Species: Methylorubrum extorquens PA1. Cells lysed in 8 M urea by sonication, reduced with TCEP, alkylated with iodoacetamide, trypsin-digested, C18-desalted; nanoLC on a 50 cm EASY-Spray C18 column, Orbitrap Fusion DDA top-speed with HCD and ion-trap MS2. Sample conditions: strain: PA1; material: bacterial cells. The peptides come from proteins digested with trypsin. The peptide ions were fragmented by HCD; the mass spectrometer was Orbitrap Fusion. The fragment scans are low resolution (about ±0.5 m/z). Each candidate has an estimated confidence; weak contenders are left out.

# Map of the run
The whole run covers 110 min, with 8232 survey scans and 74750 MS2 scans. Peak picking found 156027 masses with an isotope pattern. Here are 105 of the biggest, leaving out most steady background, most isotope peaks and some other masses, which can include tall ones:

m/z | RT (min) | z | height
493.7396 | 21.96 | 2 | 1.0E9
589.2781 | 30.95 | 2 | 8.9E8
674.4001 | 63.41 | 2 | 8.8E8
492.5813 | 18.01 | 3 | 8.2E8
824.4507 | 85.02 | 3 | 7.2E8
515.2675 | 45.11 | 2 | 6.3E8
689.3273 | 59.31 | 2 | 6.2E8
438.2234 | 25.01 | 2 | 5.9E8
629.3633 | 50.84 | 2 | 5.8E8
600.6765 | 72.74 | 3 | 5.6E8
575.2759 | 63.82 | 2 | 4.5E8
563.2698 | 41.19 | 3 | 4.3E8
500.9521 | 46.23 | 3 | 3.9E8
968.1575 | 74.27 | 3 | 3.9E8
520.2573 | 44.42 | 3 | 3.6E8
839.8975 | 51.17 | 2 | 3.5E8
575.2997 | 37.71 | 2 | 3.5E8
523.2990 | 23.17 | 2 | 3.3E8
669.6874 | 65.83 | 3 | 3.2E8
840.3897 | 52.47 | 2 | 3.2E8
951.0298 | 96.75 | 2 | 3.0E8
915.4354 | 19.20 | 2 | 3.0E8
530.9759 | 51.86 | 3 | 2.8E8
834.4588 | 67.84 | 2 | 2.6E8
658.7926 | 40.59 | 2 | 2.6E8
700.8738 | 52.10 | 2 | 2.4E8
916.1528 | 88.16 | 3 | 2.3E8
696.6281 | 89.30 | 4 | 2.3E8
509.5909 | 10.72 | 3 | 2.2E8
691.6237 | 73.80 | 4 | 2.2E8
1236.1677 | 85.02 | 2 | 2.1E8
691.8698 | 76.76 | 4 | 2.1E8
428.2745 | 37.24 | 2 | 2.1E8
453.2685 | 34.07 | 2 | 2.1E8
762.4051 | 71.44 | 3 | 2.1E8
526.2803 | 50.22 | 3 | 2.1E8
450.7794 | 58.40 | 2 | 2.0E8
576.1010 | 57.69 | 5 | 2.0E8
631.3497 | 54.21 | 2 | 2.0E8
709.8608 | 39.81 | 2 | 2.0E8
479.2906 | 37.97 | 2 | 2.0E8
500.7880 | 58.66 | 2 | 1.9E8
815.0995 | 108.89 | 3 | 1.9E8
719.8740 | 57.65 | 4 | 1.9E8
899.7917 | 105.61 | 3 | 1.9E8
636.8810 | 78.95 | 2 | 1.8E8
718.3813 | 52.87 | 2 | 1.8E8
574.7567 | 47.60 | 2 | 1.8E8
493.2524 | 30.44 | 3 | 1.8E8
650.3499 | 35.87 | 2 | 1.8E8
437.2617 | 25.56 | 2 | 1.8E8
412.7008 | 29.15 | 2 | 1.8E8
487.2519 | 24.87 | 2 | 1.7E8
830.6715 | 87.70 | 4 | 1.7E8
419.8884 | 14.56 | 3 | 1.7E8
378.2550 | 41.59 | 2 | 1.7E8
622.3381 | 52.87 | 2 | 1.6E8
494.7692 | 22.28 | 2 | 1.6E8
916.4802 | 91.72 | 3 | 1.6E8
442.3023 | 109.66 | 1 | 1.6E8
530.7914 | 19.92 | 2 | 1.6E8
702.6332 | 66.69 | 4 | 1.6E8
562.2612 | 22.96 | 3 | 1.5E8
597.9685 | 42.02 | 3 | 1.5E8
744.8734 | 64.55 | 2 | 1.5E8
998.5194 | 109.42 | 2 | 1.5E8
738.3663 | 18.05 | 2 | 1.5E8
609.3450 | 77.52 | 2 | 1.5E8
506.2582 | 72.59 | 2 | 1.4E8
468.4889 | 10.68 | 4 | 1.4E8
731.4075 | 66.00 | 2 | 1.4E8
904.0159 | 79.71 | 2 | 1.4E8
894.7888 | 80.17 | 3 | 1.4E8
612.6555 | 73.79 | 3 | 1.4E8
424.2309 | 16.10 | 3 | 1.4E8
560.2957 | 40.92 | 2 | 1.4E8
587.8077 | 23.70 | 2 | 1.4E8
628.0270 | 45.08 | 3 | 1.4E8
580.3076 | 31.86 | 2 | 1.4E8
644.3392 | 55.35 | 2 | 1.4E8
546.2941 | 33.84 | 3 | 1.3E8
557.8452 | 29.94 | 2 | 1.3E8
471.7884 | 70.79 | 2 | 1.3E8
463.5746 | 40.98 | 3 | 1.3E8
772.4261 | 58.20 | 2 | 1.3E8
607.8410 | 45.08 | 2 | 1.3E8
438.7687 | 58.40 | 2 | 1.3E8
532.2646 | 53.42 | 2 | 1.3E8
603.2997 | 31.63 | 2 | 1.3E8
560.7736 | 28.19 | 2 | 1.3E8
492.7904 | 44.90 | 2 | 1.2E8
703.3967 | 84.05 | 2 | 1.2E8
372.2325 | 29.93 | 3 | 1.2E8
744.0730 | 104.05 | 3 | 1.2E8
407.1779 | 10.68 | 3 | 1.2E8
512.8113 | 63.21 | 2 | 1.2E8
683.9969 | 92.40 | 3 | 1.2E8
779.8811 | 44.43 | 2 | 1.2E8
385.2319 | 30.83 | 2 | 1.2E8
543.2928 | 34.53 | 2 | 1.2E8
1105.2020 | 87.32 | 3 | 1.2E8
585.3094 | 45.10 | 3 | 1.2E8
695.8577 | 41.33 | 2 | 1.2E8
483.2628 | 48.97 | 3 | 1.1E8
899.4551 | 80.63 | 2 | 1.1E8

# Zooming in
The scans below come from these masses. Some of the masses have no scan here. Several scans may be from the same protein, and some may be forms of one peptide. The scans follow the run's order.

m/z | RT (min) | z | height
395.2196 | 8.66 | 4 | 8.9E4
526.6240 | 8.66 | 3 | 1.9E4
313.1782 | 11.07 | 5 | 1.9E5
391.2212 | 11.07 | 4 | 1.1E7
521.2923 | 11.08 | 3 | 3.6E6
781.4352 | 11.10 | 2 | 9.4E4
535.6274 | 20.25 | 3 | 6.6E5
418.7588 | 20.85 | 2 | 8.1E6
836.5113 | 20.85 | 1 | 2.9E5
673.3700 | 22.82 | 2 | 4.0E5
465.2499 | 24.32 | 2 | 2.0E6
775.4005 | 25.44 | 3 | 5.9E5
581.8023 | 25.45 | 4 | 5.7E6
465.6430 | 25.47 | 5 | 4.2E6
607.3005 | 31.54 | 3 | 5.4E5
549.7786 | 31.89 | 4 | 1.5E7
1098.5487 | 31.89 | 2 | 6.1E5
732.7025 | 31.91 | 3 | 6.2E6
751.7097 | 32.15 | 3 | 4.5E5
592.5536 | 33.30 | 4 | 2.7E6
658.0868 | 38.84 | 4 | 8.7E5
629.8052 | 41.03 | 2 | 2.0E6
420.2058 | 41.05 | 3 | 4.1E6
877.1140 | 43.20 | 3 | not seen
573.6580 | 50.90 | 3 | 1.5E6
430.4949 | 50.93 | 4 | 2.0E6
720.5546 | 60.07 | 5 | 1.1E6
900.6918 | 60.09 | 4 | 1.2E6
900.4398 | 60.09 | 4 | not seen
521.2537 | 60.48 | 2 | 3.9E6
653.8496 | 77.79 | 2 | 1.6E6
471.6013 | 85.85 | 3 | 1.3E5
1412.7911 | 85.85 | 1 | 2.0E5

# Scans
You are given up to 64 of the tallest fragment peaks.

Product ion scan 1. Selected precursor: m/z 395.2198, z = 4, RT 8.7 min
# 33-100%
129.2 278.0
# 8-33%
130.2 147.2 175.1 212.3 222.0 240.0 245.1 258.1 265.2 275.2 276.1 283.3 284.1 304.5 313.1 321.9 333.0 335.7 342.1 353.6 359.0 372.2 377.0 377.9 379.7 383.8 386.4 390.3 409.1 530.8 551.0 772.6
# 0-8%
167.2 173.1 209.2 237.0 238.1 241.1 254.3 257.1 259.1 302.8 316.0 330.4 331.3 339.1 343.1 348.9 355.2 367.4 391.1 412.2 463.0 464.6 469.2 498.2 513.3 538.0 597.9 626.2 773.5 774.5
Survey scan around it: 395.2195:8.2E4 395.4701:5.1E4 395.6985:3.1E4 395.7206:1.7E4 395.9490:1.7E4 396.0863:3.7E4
Suggested sequence: M[+15.9949]KTTSLKPADVDKK (confident)
Source protein: Large ribosomal subunit protein uL13 (rplM, A9W605, Methylorubrum extorquens)
Assigned peaks:
- y1-H2O, 129.2
- y2, 275.2
- b3, 377.0
- y1, 147.2
- y3, 390.3
- y4++, 245.1
- y7, 772.6
- b5++, 283.3
- y10++, 551.0
- b3 iso1, 377.9
- y3-H2O, 372.2
- y7 iso1, 773.5

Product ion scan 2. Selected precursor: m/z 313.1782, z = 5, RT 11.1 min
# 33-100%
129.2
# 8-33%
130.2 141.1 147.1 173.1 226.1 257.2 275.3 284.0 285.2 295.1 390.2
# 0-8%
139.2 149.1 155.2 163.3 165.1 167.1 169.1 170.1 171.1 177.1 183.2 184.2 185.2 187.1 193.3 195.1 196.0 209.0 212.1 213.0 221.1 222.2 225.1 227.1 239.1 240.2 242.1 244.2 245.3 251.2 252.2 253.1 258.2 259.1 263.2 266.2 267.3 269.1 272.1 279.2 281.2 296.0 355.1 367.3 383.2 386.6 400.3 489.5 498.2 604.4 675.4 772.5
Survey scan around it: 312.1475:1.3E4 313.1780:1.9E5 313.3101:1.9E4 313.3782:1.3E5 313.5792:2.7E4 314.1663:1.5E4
Compared with scan 1, the neutral mass is about 16.00 Da lighter. The peaks in common include that scan's y1, y2 and y3.
Suggested sequence: MKTTSLKPADVDKK (confident)
Source protein: Large ribosomal subunit protein uL13 (rplM, A9W605, Methylorubrum extorquens)
Assigned peaks:
- y1-H2O, 129.2
- y1, 147.1
- y8-H2O+++, 295.1
- y2-H2O, 257.2
- y2, 275.3
- y3, 390.2
- y6, 675.4
- y4, 489.5
- y5, 604.4

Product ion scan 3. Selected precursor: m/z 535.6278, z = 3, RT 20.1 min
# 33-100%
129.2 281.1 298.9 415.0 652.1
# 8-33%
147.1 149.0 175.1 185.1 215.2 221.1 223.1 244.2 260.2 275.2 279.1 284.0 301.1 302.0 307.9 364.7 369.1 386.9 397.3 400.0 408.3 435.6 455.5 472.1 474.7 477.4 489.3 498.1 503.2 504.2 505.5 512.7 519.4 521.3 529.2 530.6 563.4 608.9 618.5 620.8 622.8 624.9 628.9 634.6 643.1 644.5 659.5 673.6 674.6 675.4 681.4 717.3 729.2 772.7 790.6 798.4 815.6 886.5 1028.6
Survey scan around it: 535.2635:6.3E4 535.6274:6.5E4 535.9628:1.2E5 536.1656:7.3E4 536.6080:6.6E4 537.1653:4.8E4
Against scan 2, this peptide measures about 43.01 Da heavier. Recurring here: that scan's y1, y2, y4 and y6.
Suggested sequence: MKTTSLK[+43.0058]PADVDKK (leaning)
Source protein: Large ribosomal subunit protein uL13 (rplM, A9W605, Methylorubrum extorquens), if the peptide is right
Assigned peaks:
- y1-H2O, 129.2
- b2, 260.2
- y2, 275.2
- y12++, 673.6
- y9++, 529.2
- y7++, 386.9
- y1, 147.1
- y6, 675.4
- y11++, 622.8
- y4, 489.3

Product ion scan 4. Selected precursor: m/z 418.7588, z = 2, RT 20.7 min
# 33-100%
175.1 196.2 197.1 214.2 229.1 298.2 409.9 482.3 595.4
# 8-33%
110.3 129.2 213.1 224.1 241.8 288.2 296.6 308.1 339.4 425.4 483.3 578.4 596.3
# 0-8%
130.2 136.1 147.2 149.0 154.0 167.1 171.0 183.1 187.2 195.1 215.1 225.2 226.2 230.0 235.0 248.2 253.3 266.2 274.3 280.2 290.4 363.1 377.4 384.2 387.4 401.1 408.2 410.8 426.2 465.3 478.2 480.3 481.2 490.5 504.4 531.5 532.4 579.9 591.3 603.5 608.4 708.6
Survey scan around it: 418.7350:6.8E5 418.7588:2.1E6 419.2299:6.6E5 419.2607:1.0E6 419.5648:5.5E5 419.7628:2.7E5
Suggested sequence: QILGHLR (confident)
Source protein: Large ribosomal subunit protein uL13 (rplM, A9W605, Methylorubrum extorquens)
Assigned peaks:
- y5, 595.4
- y4, 482.3
- precursor-H2O++, 409.9
- a2, 214.2
- y1, 175.1
- y5++, 298.2
- y5 iso1, 596.3
- y2, 288.2
- y4++, 241.8
- b2-H2O, 224.1
- y4 iso1, 483.3
- y3, 425.4
- immonium H, 110.3
- y5-NH3, 578.4
- y4-NH3, 465.3
- b5-NH3, 532.4
- y3-NH3, 408.2
- y3 iso1, 426.2
- a4, 384.2

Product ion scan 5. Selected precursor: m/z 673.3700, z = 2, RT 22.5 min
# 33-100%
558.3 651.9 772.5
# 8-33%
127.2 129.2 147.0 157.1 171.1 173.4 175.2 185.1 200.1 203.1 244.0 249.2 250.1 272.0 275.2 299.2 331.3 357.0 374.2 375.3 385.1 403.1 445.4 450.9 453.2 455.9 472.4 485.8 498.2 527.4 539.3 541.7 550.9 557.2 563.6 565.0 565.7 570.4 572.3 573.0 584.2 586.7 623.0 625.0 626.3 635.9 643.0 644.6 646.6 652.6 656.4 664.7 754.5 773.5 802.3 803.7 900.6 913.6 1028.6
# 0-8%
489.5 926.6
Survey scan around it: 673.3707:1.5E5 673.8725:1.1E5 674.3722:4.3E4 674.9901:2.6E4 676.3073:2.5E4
Compared with scan 2, the neutral mass is about 216.13 Da lighter. Shared peaks include that scan's y1, y2 and y4.
Suggested sequence: TTSLK[+43.0058]PADVDKK (fairly confident)
Source protein: Large ribosomal subunit protein uL13 (rplM, A9W605, Methylorubrum extorquens)
Assigned peaks:
- y7, 772.5
- y10++, 572.3
- y2, 275.2
- y7 iso1, 773.5
- b4, 403.1
- b4-H2O, 385.1
- y8++ or y4-NH3, 472.4
- y11++, 623.0
- b2, 203.1
- a2, 175.2
- y7-H2O, 754.5
- b2-H2O, 185.1
- b5-NH3, 557.2
- b3-H2O, 272.0
- y1, 147.0
- y8-NH3, 926.6
- y4, 489.5

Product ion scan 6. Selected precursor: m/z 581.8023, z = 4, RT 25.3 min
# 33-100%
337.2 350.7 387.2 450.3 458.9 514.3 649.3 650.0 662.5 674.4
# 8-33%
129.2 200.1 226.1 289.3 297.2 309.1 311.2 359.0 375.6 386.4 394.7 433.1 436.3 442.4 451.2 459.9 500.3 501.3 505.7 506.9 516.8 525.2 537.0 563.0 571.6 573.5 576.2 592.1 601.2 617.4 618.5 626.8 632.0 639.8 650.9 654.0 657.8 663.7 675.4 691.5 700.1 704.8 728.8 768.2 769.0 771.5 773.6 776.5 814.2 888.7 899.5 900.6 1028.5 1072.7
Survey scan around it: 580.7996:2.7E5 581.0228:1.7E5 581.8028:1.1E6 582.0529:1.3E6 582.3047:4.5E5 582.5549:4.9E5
Suggested sequence: GAAHPHEAQQPQALDVGSLNRK (confident)
Source protein: Large ribosomal subunit protein uL13 (rplM, A9W605, Methylorubrum extorquens)
Assigned peaks:
- y12++, 649.3
- b10++, 514.3
- b13++, 662.5
- y6, 674.4
- b9++, 450.3
- y7++, 387.2
- b7++, 350.7
- b4, 337.2
- b9, 899.5
- b11++, 563.0
- y6 iso1, 675.4
- y5, 617.4
- y7, 773.6
- b15++, 776.5
- b8++, 386.4
- y11++, 601.2
- b8, 771.5
- y8, 888.7
- b2, 129.2
- y10, 1072.7
- b3, 200.1
- b9 iso1, 900.6

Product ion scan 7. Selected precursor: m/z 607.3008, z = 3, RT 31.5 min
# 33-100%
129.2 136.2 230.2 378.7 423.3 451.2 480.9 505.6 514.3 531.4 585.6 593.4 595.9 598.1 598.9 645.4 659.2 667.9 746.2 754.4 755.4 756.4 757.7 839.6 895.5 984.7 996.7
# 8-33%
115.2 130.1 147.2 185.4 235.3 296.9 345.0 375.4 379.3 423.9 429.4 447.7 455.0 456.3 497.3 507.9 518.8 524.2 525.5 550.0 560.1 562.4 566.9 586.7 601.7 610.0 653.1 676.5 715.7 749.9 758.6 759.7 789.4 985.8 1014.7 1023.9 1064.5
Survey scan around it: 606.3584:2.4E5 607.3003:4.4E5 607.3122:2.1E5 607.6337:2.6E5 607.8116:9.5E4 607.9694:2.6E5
Suggested sequence: [+43.0058]-VYYHHTGYPGGIKER (leaning)
Source protein: Large ribosomal subunit protein uL13 (rplM, A9W605, Methylorubrum extorquens), if the peptide is right
Assigned peaks:
- y13++, 757.7
- y7, 756.4
- y14++, 839.6
- y7++, 378.7
- immonium Y, 136.2
- y6, 659.2
- a1, 115.2
- y12++, 676.5
- b3++, 235.3
- b10++, 610.0
- b8, 1064.5
- y14+++, 560.1

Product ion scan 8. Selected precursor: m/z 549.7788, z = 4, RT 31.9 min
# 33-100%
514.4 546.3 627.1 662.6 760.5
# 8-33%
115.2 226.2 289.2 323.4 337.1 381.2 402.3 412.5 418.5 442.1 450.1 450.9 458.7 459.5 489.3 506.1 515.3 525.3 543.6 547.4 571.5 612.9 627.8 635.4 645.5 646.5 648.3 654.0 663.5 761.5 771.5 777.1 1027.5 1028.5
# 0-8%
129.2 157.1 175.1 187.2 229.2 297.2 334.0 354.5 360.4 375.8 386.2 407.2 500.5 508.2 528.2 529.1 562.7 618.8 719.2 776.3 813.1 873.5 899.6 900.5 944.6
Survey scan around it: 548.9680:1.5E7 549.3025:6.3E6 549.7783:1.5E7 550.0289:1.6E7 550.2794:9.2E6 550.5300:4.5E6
Compared with scan 6, this peptide measures about 128.09 Da lighter. The peaks in common include that scan's b2, b4, b8, b8++, b9, b10++, b11++ and b13++. Moved by the same mass, divided by the ion's charge: scan 6's y5 to 489.3 (y4 here), y6 to 546.3 (y5 here), y7 to 645.5 (y6 here), y7++ to 323.4 (y6++ here), y8 to 760.5 (y7 here).
Suggested sequence: GAAHPHEAQQPQALDVGSLNR (confident)
Source protein: Large ribosomal subunit protein uL13 (rplM, A9W605, Methylorubrum extorquens)
Assigned peaks:
- b10++, 514.4
- y5, 546.3
- b13++, 662.6
- b12++, 627.1
- y7, 760.5
- b10, 1027.5
- y6, 645.5
- y5 iso1, 547.4
- b10 iso1, 1028.5
- y7 iso1, 761.5
- y4, 489.3
- y3, 402.3
- b4, 337.1
- y6++, 323.4
- b12+++, 418.5
- b8, 771.5
- y2, 289.2
- b2, 129.2
- b11++, 562.7
- b8++, 386.2
- y1, 175.1
- b9, 899.6
- y9, 944.6
- y8, 873.5

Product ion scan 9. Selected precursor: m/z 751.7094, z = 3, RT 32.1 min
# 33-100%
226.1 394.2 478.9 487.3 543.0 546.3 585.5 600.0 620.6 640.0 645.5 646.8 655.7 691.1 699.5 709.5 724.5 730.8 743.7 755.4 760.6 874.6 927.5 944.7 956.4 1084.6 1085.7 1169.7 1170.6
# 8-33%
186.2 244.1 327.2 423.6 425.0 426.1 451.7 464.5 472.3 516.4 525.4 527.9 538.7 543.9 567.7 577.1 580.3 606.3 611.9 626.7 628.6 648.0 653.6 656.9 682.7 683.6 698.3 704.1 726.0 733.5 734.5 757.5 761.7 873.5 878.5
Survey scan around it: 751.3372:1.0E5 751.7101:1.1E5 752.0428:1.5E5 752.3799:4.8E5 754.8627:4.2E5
Against scan 8, this peptide measures about 57.02 Da heavier. Shared peaks include that scan's y5, y6, y7, y8 and y9. Moved by the same mass, divided by the ion's charge: scan 8's b2 to 186.2, b4 to 394.2, b9 to 956.4, b10 to 1084.6, b10++ to 543.0.
Suggested sequence: [+57.0215]-GAAHPHEAQQPQALDVGSLNR (leaning)
Source protein: Large ribosomal subunit protein uL13 (rplM, A9W605, Methylorubrum extorquens), if the peptide is right
Assigned peaks:
- b13++, 691.1
- b10++, 543.0
- b10, 1084.6
- b9++, 478.9
- y11++, 585.5
- y7, 760.6
- b10 iso1, 1085.7
- y9, 944.7
- b12++, 655.7
- y5, 546.3
- b9, 956.4
- y11, 1169.7
- y6, 645.5
- y11 iso1, 1170.6
- b4, 394.2
- y4-NH3, 472.3
- b7, 757.5
- y7 iso1, 761.7
- b2, 186.2
- y8, 873.5
- y10-H2O++, 527.9

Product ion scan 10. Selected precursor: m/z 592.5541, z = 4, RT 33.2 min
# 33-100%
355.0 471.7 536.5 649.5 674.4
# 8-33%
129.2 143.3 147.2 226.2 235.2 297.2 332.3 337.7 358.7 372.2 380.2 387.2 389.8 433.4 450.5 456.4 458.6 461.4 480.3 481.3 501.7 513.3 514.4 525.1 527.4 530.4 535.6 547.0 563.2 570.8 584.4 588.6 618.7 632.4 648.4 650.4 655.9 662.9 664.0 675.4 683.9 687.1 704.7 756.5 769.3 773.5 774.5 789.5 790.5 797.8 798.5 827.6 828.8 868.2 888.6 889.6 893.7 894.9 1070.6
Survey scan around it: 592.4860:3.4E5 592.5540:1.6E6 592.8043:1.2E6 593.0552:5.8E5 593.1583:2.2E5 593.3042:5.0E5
Against scan 6, this peptide measures about 43.01 Da heavier. Recurring here: that scan's y6, y7, y8 and y12++. Moved by the same mass, divided by the ion's charge: that scan's b4 to 380.2, b7++ to 372.2, b9++ to 471.7, b10++ to 535.6, b13++ to 683.9.
Suggested sequence: [+43.0058]-GAAHPHEAQQPQALDVGSLNRK (leaning)
Source protein: Large ribosomal subunit protein uL13 (rplM, A9W605, Methylorubrum extorquens), if the peptide is right
Assigned peaks:
- y12++, 649.5
- y6, 674.4
- b9++, 471.7
- b10++, 535.6
- b7++, 372.2
- b12++, 648.4
- b13++, 683.9
- y6++, 337.7
- b11++ or b17+++, 584.4
- y6 iso1, 675.4
- y7, 773.5
- b15++, 797.8
- b10, 1070.6
- b4, 380.2
- y8, 888.6
- y4, 530.4
- y1, 147.2

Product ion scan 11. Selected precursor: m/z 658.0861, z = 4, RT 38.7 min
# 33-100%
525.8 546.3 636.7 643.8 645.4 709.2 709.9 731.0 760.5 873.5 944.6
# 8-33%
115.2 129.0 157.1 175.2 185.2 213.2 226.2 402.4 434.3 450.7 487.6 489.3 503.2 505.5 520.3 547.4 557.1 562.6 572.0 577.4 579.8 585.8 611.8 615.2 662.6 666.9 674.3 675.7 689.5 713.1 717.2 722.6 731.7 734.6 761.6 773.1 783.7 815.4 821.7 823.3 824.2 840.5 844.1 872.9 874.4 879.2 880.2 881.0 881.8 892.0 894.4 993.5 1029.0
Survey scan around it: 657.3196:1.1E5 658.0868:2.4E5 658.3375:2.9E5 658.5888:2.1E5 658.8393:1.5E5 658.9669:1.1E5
Relative to scan 8, this peptide measures about 433.23 Da heavier. Recurring here: that scan's y1, y3, y4, y5, y6, y7, y8 and y9. Shifted by that mass, divided by the ion's charge: that scan's b10++ to 731.0 (b13++ here), b13++ to 879.2 (b16++ here).
Suggested sequence: [+43.0058]-VYKGAAHPHEAQQPQALDVGSLNR (tentative); else VYK[+43.0058]GAAHPHEAQQPQALDVGSLNR (doubtful)
Source protein: Large ribosomal subunit protein uL13 (rplM, A9W605, Methylorubrum extorquens)
Assigned peaks under the best match:
- b13++, 731.0
- y5, 546.3
- y9, 944.6
- y7, 760.5
- y8, 873.5
- y6, 645.4
- b12++, 666.9
- y8 iso1, 874.4
- y5 iso1, 547.4
- y3, 402.4
- y4, 489.3
- b16++, 879.2
- b3, 434.3
- a1, 115.2
- y1, 175.2

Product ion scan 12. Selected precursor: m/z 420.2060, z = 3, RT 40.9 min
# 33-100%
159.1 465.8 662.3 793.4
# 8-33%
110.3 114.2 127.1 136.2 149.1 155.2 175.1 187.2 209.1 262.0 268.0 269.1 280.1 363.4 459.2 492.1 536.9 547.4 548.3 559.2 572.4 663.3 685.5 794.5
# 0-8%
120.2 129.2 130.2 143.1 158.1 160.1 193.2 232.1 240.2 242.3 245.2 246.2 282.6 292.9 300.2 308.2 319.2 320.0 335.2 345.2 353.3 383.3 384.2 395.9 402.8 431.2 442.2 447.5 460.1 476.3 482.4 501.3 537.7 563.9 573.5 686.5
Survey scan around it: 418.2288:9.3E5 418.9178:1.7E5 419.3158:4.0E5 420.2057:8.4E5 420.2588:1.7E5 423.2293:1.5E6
Suggested sequence: SVAAHMDALMGR (confident)
Source protein: Histone deacetylase family protein (KEC54_16650, A0AAX3WQU1, Methylorubrum extorquens)
Assigned peaks:
- a2, 159.1
- y7, 793.4
- y6, 662.3
- y8++, 465.8
- y5, 547.4
- y4-NH3, 459.2
- y7 iso1, 794.5
- immonium H, 110.3
- y10++, 536.9
- y3, 363.4
- b2, 187.2
- y1, 175.1
- y6 iso1, 663.3
- y9++, 501.3
- y4-NH3 iso1, 460.1
- y3-H2O, 345.2
- y4, 476.3
- b3-H2O, 240.2
- y2, 232.1
- y1-NH3, 158.1

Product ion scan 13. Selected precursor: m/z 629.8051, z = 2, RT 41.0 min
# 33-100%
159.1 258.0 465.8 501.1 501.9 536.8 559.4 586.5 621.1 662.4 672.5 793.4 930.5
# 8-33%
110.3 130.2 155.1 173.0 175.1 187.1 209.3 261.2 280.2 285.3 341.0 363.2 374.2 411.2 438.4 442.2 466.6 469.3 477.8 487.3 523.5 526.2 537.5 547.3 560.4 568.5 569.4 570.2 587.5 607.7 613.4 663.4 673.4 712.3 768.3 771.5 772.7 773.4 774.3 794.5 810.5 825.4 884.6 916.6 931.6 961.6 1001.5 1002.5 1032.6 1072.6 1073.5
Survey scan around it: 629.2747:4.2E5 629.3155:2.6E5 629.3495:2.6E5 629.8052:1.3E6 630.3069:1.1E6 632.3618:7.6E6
Same neutral mass as scan 12, in a different charge state and at about the same time. The peaks in common include that scan's y1, y3, y5, y6, y7, y8++, y9++ and y10++.
Suggested sequence: SVAAHMDALMGR (confident)
Source protein: Histone deacetylase family protein (KEC54_16650, A0AAX3WQU1, Methylorubrum extorquens)
Assigned peaks:
- y8++, 465.8
- y10++, 536.8
- y7, 793.4
- y11++, 586.5
- y6, 662.4
- y8, 930.5
- a2, 159.1
- y9++, 501.1
- precursor-H2O++, 621.1
- b2, 187.1
- y5, 547.3
- y8 iso1, 931.6
- y10, 1072.6
- y9, 1001.5
- y7 iso1, 794.5
- y9 iso1, 1002.5
- y6 iso1, 663.4
- y10 iso1, 1073.5
- y1, 175.1
- y3, 363.2
- a5, 438.4
- b7, 712.3

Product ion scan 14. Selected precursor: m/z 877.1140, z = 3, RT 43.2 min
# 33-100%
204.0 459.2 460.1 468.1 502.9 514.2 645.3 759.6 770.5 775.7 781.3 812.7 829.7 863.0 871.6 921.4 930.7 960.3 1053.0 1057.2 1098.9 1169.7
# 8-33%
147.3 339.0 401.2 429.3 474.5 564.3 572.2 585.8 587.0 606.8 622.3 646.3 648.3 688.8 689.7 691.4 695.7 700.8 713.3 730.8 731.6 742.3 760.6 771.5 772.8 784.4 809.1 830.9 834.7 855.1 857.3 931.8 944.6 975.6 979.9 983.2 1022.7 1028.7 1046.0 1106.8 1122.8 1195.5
Suggested sequence: [+43.0058]-VYKGAAHPHEAQQPQALDVGSLNR (doubtful)
Source protein: Large ribosomal subunit protein uL13 (rplM, A9W605, Methylorubrum extorquens), if the peptide is right
Assigned peaks:
- y11, 1169.7
- y6, 645.3
- y21++, 1098.9
- y22+++, 775.7
- b7, 770.5
- y17++, 930.7
- b22+++, 781.3
- precursor-H2O+++, 871.6
- b9++, 502.9
- y9, 944.6
- b19+++, 695.7
- b7 iso1, 771.5
- y13++, 713.3
- y6 iso1, 646.3
- b15-H2O++, 834.7
- b13++, 730.8

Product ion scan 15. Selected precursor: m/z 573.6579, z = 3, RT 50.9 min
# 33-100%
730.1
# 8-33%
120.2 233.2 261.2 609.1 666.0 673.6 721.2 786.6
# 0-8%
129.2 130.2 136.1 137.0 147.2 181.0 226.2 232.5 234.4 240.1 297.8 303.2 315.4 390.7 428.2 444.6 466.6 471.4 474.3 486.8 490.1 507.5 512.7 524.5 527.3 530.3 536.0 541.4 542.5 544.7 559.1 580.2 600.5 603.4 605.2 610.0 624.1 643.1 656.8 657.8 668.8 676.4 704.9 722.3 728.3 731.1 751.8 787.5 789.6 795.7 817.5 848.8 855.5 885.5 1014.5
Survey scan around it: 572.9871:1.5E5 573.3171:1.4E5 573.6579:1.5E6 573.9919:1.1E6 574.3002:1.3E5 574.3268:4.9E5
Suggested sequence: FILEGRFPERVVEK (confident)
Source protein: Large ribosomal subunit protein uL13 (rplM, A9W605, Methylorubrum extorquens)
Assigned peaks:
- y12++, 730.1
- a2, 233.2
- y13++, 786.6
- immonium F, 120.2
- y11++, 673.6
- y10++, 609.1
- b2, 261.2
- y12-H2O++ or y12-NH3++, 721.2
- y1, 147.2
- y9++, 580.2

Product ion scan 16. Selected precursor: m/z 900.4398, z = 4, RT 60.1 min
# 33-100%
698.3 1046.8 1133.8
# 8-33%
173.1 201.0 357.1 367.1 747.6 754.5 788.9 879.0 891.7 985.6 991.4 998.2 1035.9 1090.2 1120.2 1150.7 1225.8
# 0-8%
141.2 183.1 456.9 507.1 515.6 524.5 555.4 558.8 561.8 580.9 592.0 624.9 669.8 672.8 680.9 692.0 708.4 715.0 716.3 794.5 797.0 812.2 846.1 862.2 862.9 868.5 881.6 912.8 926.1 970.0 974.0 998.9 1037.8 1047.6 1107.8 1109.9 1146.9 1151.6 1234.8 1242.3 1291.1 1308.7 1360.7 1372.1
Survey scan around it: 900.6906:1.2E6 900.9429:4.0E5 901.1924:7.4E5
Suggested sequence: TVMYASTHQMPLFPGSGATGERGDHDTIVNAPLK (fairly confident)
Source protein: Histone deacetylase family protein (KEC54_16650, A0AAX3WQU1, Methylorubrum extorquens)
Assigned peaks:
- y21+++, 698.3
- y21++, 1046.8
- y32+++, 1133.8
- a2, 173.1
- b2, 201.0
- y20++, 998.2
- y31+++, 1090.2
- a9, 991.4
- y7 or b7, 754.5
- y22++, 1120.2
- b8, 891.7
- b10, 1150.7
- y30+++, 1035.9
- y3, 357.1
- b10 iso1, 1151.6
- y25++, 1291.1
- y5-H2O, 524.5
- b12, 1360.7
- y18++, 926.1
- y16++, 862.2
- y10, 1107.8

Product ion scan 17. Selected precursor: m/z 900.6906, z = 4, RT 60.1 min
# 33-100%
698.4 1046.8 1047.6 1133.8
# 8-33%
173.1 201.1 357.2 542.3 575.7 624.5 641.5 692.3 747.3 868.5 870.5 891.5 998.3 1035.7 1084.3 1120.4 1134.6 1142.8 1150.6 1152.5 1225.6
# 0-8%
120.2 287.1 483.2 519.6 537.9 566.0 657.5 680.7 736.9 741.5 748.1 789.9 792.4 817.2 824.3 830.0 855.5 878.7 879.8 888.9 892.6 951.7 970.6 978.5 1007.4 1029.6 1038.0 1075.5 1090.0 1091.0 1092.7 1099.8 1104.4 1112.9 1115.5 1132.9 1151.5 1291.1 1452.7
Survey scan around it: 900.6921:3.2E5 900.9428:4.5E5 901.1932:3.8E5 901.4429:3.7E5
Suggested sequence: TVMYASTHQMPLFPGSGATGERGDHDTIVNAPLK as its M+1 isotope (confident)
Source protein: Histone deacetylase family protein (KEC54_16650, A0AAX3WQU1, Methylorubrum extorquens)
Assigned peaks:
- y21+++, 698.4
- y21++, 1046.8
- y32+++, 1133.8
- y22+++, 747.3
- a2, 173.1
- y20++, 998.3
- y24++, 1225.6
- b10, 1150.6
- b11++ or y6-NH3, 624.5
- b10++, 575.7
- y22++, 1120.4
- y30+++, 1035.7
- b2, 201.1
- b8, 891.5
- y3, 357.2
- y5, 542.3
- y6, 641.5
- b10 iso1, 1151.5
- b8 iso1, 892.6
- immonium F, 120.2
- y9, 970.6
- y8, 855.5

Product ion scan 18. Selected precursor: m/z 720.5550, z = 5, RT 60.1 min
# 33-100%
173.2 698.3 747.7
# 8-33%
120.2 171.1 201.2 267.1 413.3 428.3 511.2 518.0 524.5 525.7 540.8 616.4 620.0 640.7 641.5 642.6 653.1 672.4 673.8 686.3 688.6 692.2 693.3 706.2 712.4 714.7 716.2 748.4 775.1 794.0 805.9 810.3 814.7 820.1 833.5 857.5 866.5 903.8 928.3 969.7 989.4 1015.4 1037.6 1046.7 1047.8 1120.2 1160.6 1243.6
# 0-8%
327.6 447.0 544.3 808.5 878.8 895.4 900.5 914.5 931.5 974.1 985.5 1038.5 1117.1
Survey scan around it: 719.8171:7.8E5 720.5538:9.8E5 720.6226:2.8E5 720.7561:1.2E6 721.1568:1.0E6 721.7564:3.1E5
The same neutral mass as scan 16, at another charge and at about the same time. Recurring here: scan 16's b2, y21++, y21+++ and y22++.
Suggested sequence: TVMYASTHQMPLFPGSGATGERGDHDTIVNAPLK (fairly confident)
Source protein: Histone deacetylase family protein (KEC54_16650, A0AAX3WQU1, Methylorubrum extorquens)
Assigned peaks:
- y21+++, 698.3
- a2, 173.2
- b2, 201.2
- y21++, 1046.7
- b17++ or y26+++, 903.8
- immonium F, 120.2
- y22++, 1120.2
- y6, 641.5
- y19++, 969.7
- b22++, 1160.6
- y4, 428.3

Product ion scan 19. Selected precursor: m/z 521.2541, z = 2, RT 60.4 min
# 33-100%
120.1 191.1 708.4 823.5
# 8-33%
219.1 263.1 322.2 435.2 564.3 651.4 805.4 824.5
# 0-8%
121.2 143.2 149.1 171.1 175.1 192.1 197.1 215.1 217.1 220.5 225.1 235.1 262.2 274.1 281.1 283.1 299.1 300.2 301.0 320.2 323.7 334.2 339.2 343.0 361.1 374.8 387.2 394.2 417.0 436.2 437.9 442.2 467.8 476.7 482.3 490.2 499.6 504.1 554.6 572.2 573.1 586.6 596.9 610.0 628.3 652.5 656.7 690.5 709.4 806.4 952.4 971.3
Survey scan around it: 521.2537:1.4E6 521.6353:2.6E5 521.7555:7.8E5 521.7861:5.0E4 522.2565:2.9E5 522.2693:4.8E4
Suggested sequence: AFDGSELFR (confident)
Source protein: Histone deacetylase family protein (KEC54_16650, A0AAX3WQU1, Methylorubrum extorquens)
Assigned peaks:
- a2, 191.1
- y7, 823.5
- immonium F, 120.1
- y6, 708.4
- b2, 219.1
- y7 iso1, 824.5
- y4, 564.3
- y5, 651.4
- y7-H2O, 805.4
- y2, 322.2
- y3, 435.2
- y1, 175.1
- y6 iso1, 709.4
- b3, 334.2
- y3 iso1, 436.2
- y5 iso1, 652.5
- y8-H2O, 952.4

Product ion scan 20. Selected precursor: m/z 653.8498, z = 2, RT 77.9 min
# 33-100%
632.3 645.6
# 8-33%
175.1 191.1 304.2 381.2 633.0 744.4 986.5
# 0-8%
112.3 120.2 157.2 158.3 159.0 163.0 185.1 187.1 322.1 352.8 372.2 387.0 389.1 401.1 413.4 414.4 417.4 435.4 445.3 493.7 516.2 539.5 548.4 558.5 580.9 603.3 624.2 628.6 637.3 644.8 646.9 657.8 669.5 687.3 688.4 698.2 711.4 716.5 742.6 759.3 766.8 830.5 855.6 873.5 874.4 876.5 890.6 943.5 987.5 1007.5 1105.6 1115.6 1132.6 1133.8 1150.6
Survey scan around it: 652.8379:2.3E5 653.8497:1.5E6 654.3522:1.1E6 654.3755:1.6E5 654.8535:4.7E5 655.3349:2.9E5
Suggested sequence: [+43.0058]-FILEGRFPER (fairly confident)
Source protein: Large ribosomal subunit protein uL13 (rplM, A9W605, Methylorubrum extorquens)
Assigned peaks:
- y6++, 381.2
- y1, 175.1
- b8-NH3 or y8-NH3, 986.5
- b1, 191.1
- y2 or b2, 304.2
- y6-NH3, 744.4
- b6, 759.3
- y4, 548.4
- b9, 1132.6
- y7-NH3, 873.5
- y3, 401.1
- a1, 163.0
- y5++, 352.8
- immonium F, 120.2
- b5, 603.3
- b9-NH3, 1115.6
- y5-NH3, 687.3
- b3, 417.4
- y7, 890.6

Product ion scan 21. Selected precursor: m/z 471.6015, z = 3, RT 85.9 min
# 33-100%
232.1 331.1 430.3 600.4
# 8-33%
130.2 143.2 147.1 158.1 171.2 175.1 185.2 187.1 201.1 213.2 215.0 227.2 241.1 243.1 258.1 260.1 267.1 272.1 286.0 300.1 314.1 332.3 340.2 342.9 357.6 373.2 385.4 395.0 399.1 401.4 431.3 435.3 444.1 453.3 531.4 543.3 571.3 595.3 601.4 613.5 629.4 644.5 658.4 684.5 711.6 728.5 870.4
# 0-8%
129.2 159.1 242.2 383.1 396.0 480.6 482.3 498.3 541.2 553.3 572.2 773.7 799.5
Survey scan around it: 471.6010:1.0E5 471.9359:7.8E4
Suggested sequence: WVVIDAEGLVVGR (confident)
Source protein: Large ribosomal subunit protein uL13 (rplM, A9W605, Methylorubrum extorquens)
Assigned peaks:
- y4, 430.3
- y3, 331.1
- y6, 600.4
- y2, 232.1
- y1, 175.1
- a2, 258.1
- b2, 286.0
- b3, 385.4
- y4 iso1, 431.3
- y1-NH3, 158.1
- y5, 543.3
- b6++, 342.9
- y6 iso1, 601.4
- b5-H2O, 595.3
- b5, 613.5
- b8, 870.4
- b6, 684.5
- b4, 498.3

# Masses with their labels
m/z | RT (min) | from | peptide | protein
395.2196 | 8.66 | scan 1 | M[+15.9949]KTTSLKPADVDKK | rplM
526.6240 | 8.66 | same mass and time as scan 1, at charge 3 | M[+15.9949]KTTSLKPADVDKK | rplM
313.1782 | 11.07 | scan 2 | MKTTSLKPADVDKK | rplM
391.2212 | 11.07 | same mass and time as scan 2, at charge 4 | MKTTSLKPADVDKK | rplM
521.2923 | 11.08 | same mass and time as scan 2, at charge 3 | MKTTSLKPADVDKK | rplM
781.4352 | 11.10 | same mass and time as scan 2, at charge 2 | MKTTSLKPADVDKK | rplM
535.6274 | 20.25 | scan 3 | MKTTSLK[+43.0058]PADVDKK (uncertain) | rplM, if the peptide is right
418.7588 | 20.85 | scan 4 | QILGHLR | rplM
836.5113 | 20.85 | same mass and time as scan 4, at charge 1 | QILGHLR | rplM
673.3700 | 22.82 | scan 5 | TTSLK[+43.0058]PADVDKK | rplM
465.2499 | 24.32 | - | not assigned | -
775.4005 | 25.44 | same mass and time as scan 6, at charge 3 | GAAHPHEAQQPQALDVGSLNRK | rplM
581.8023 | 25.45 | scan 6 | GAAHPHEAQQPQALDVGSLNRK | rplM
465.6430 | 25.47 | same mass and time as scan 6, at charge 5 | GAAHPHEAQQPQALDVGSLNRK | rplM
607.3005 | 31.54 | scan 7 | [+43.0058]-VYYHHTGYPGGIKER (uncertain) | rplM, if the peptide is right
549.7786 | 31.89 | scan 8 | GAAHPHEAQQPQALDVGSLNR | rplM
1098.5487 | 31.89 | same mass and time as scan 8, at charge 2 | GAAHPHEAQQPQALDVGSLNR | rplM
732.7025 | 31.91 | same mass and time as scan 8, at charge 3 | GAAHPHEAQQPQALDVGSLNR | rplM
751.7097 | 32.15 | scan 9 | [+57.0215]-GAAHPHEAQQPQALDVGSLNR (uncertain) | rplM, if the peptide is right
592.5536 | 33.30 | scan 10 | [+43.0058]-GAAHPHEAQQPQALDVGSLNRK (uncertain) | rplM, if the peptide is right
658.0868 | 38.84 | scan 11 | [+43.0058]-VYKGAAHPHEAQQPQALDVGSLNR (site uncertain) | rplM
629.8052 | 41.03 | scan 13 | SVAAHMDALMGR | Histone deacetylase family protein (A0AAX3WQU1)
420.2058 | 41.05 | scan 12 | SVAAHMDALMGR | Histone deacetylase family protein (A0AAX3WQU1)
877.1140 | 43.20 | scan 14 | [+43.0058]-VYKGAAHPHEAQQPQALDVGSLNR (only a guess) | rplM, if the peptide is right
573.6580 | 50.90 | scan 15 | FILEGRFPERVVEK | rplM
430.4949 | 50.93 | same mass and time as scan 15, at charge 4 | FILEGRFPERVVEK | rplM
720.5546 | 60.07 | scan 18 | TVMYASTHQMPLFPGSGATGERGDHDTIVNAPLK | Histone deacetylase family protein (A0AAX3WQU1)
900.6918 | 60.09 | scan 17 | TVMYASTHQMPLFPGSGATGERGDHDTIVNAPLK as its M+1 isotope | Histone deacetylase family protein (A0AAX3WQU1)
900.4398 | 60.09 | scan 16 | TVMYASTHQMPLFPGSGATGERGDHDTIVNAPLK | Histone deacetylase family protein (A0AAX3WQU1)
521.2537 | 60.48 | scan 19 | AFDGSELFR | Histone deacetylase family protein (A0AAX3WQU1)
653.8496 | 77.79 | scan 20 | [+43.0058]-FILEGRFPER | rplM
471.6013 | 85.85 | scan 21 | WVVIDAEGLVVGR | rplM
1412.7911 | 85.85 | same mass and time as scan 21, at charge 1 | WVVIDAEGLVVGR | rplM

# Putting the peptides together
- Scans 1, 2, 4, 5, 6, 8, 11, 15, 20 and 21: 9 peptides of Large ribosomal subunit protein uL13 (rplM, A9W605, Methylorubrum extorquens). These scans cover residues 1-27, 91-104 and 118-149 of its 153 residues. Scans 3, 7, 9, 10 and 14 may belong here too.
- Scans 12, 13, 16, 17, 18 and 19: 3 peptides of Histone deacetylase family protein (KEC54_16650, A0AAX3WQU1, Methylorubrum extorquens). These scans cover residues 178-220 and 298-309 of its 309 residues.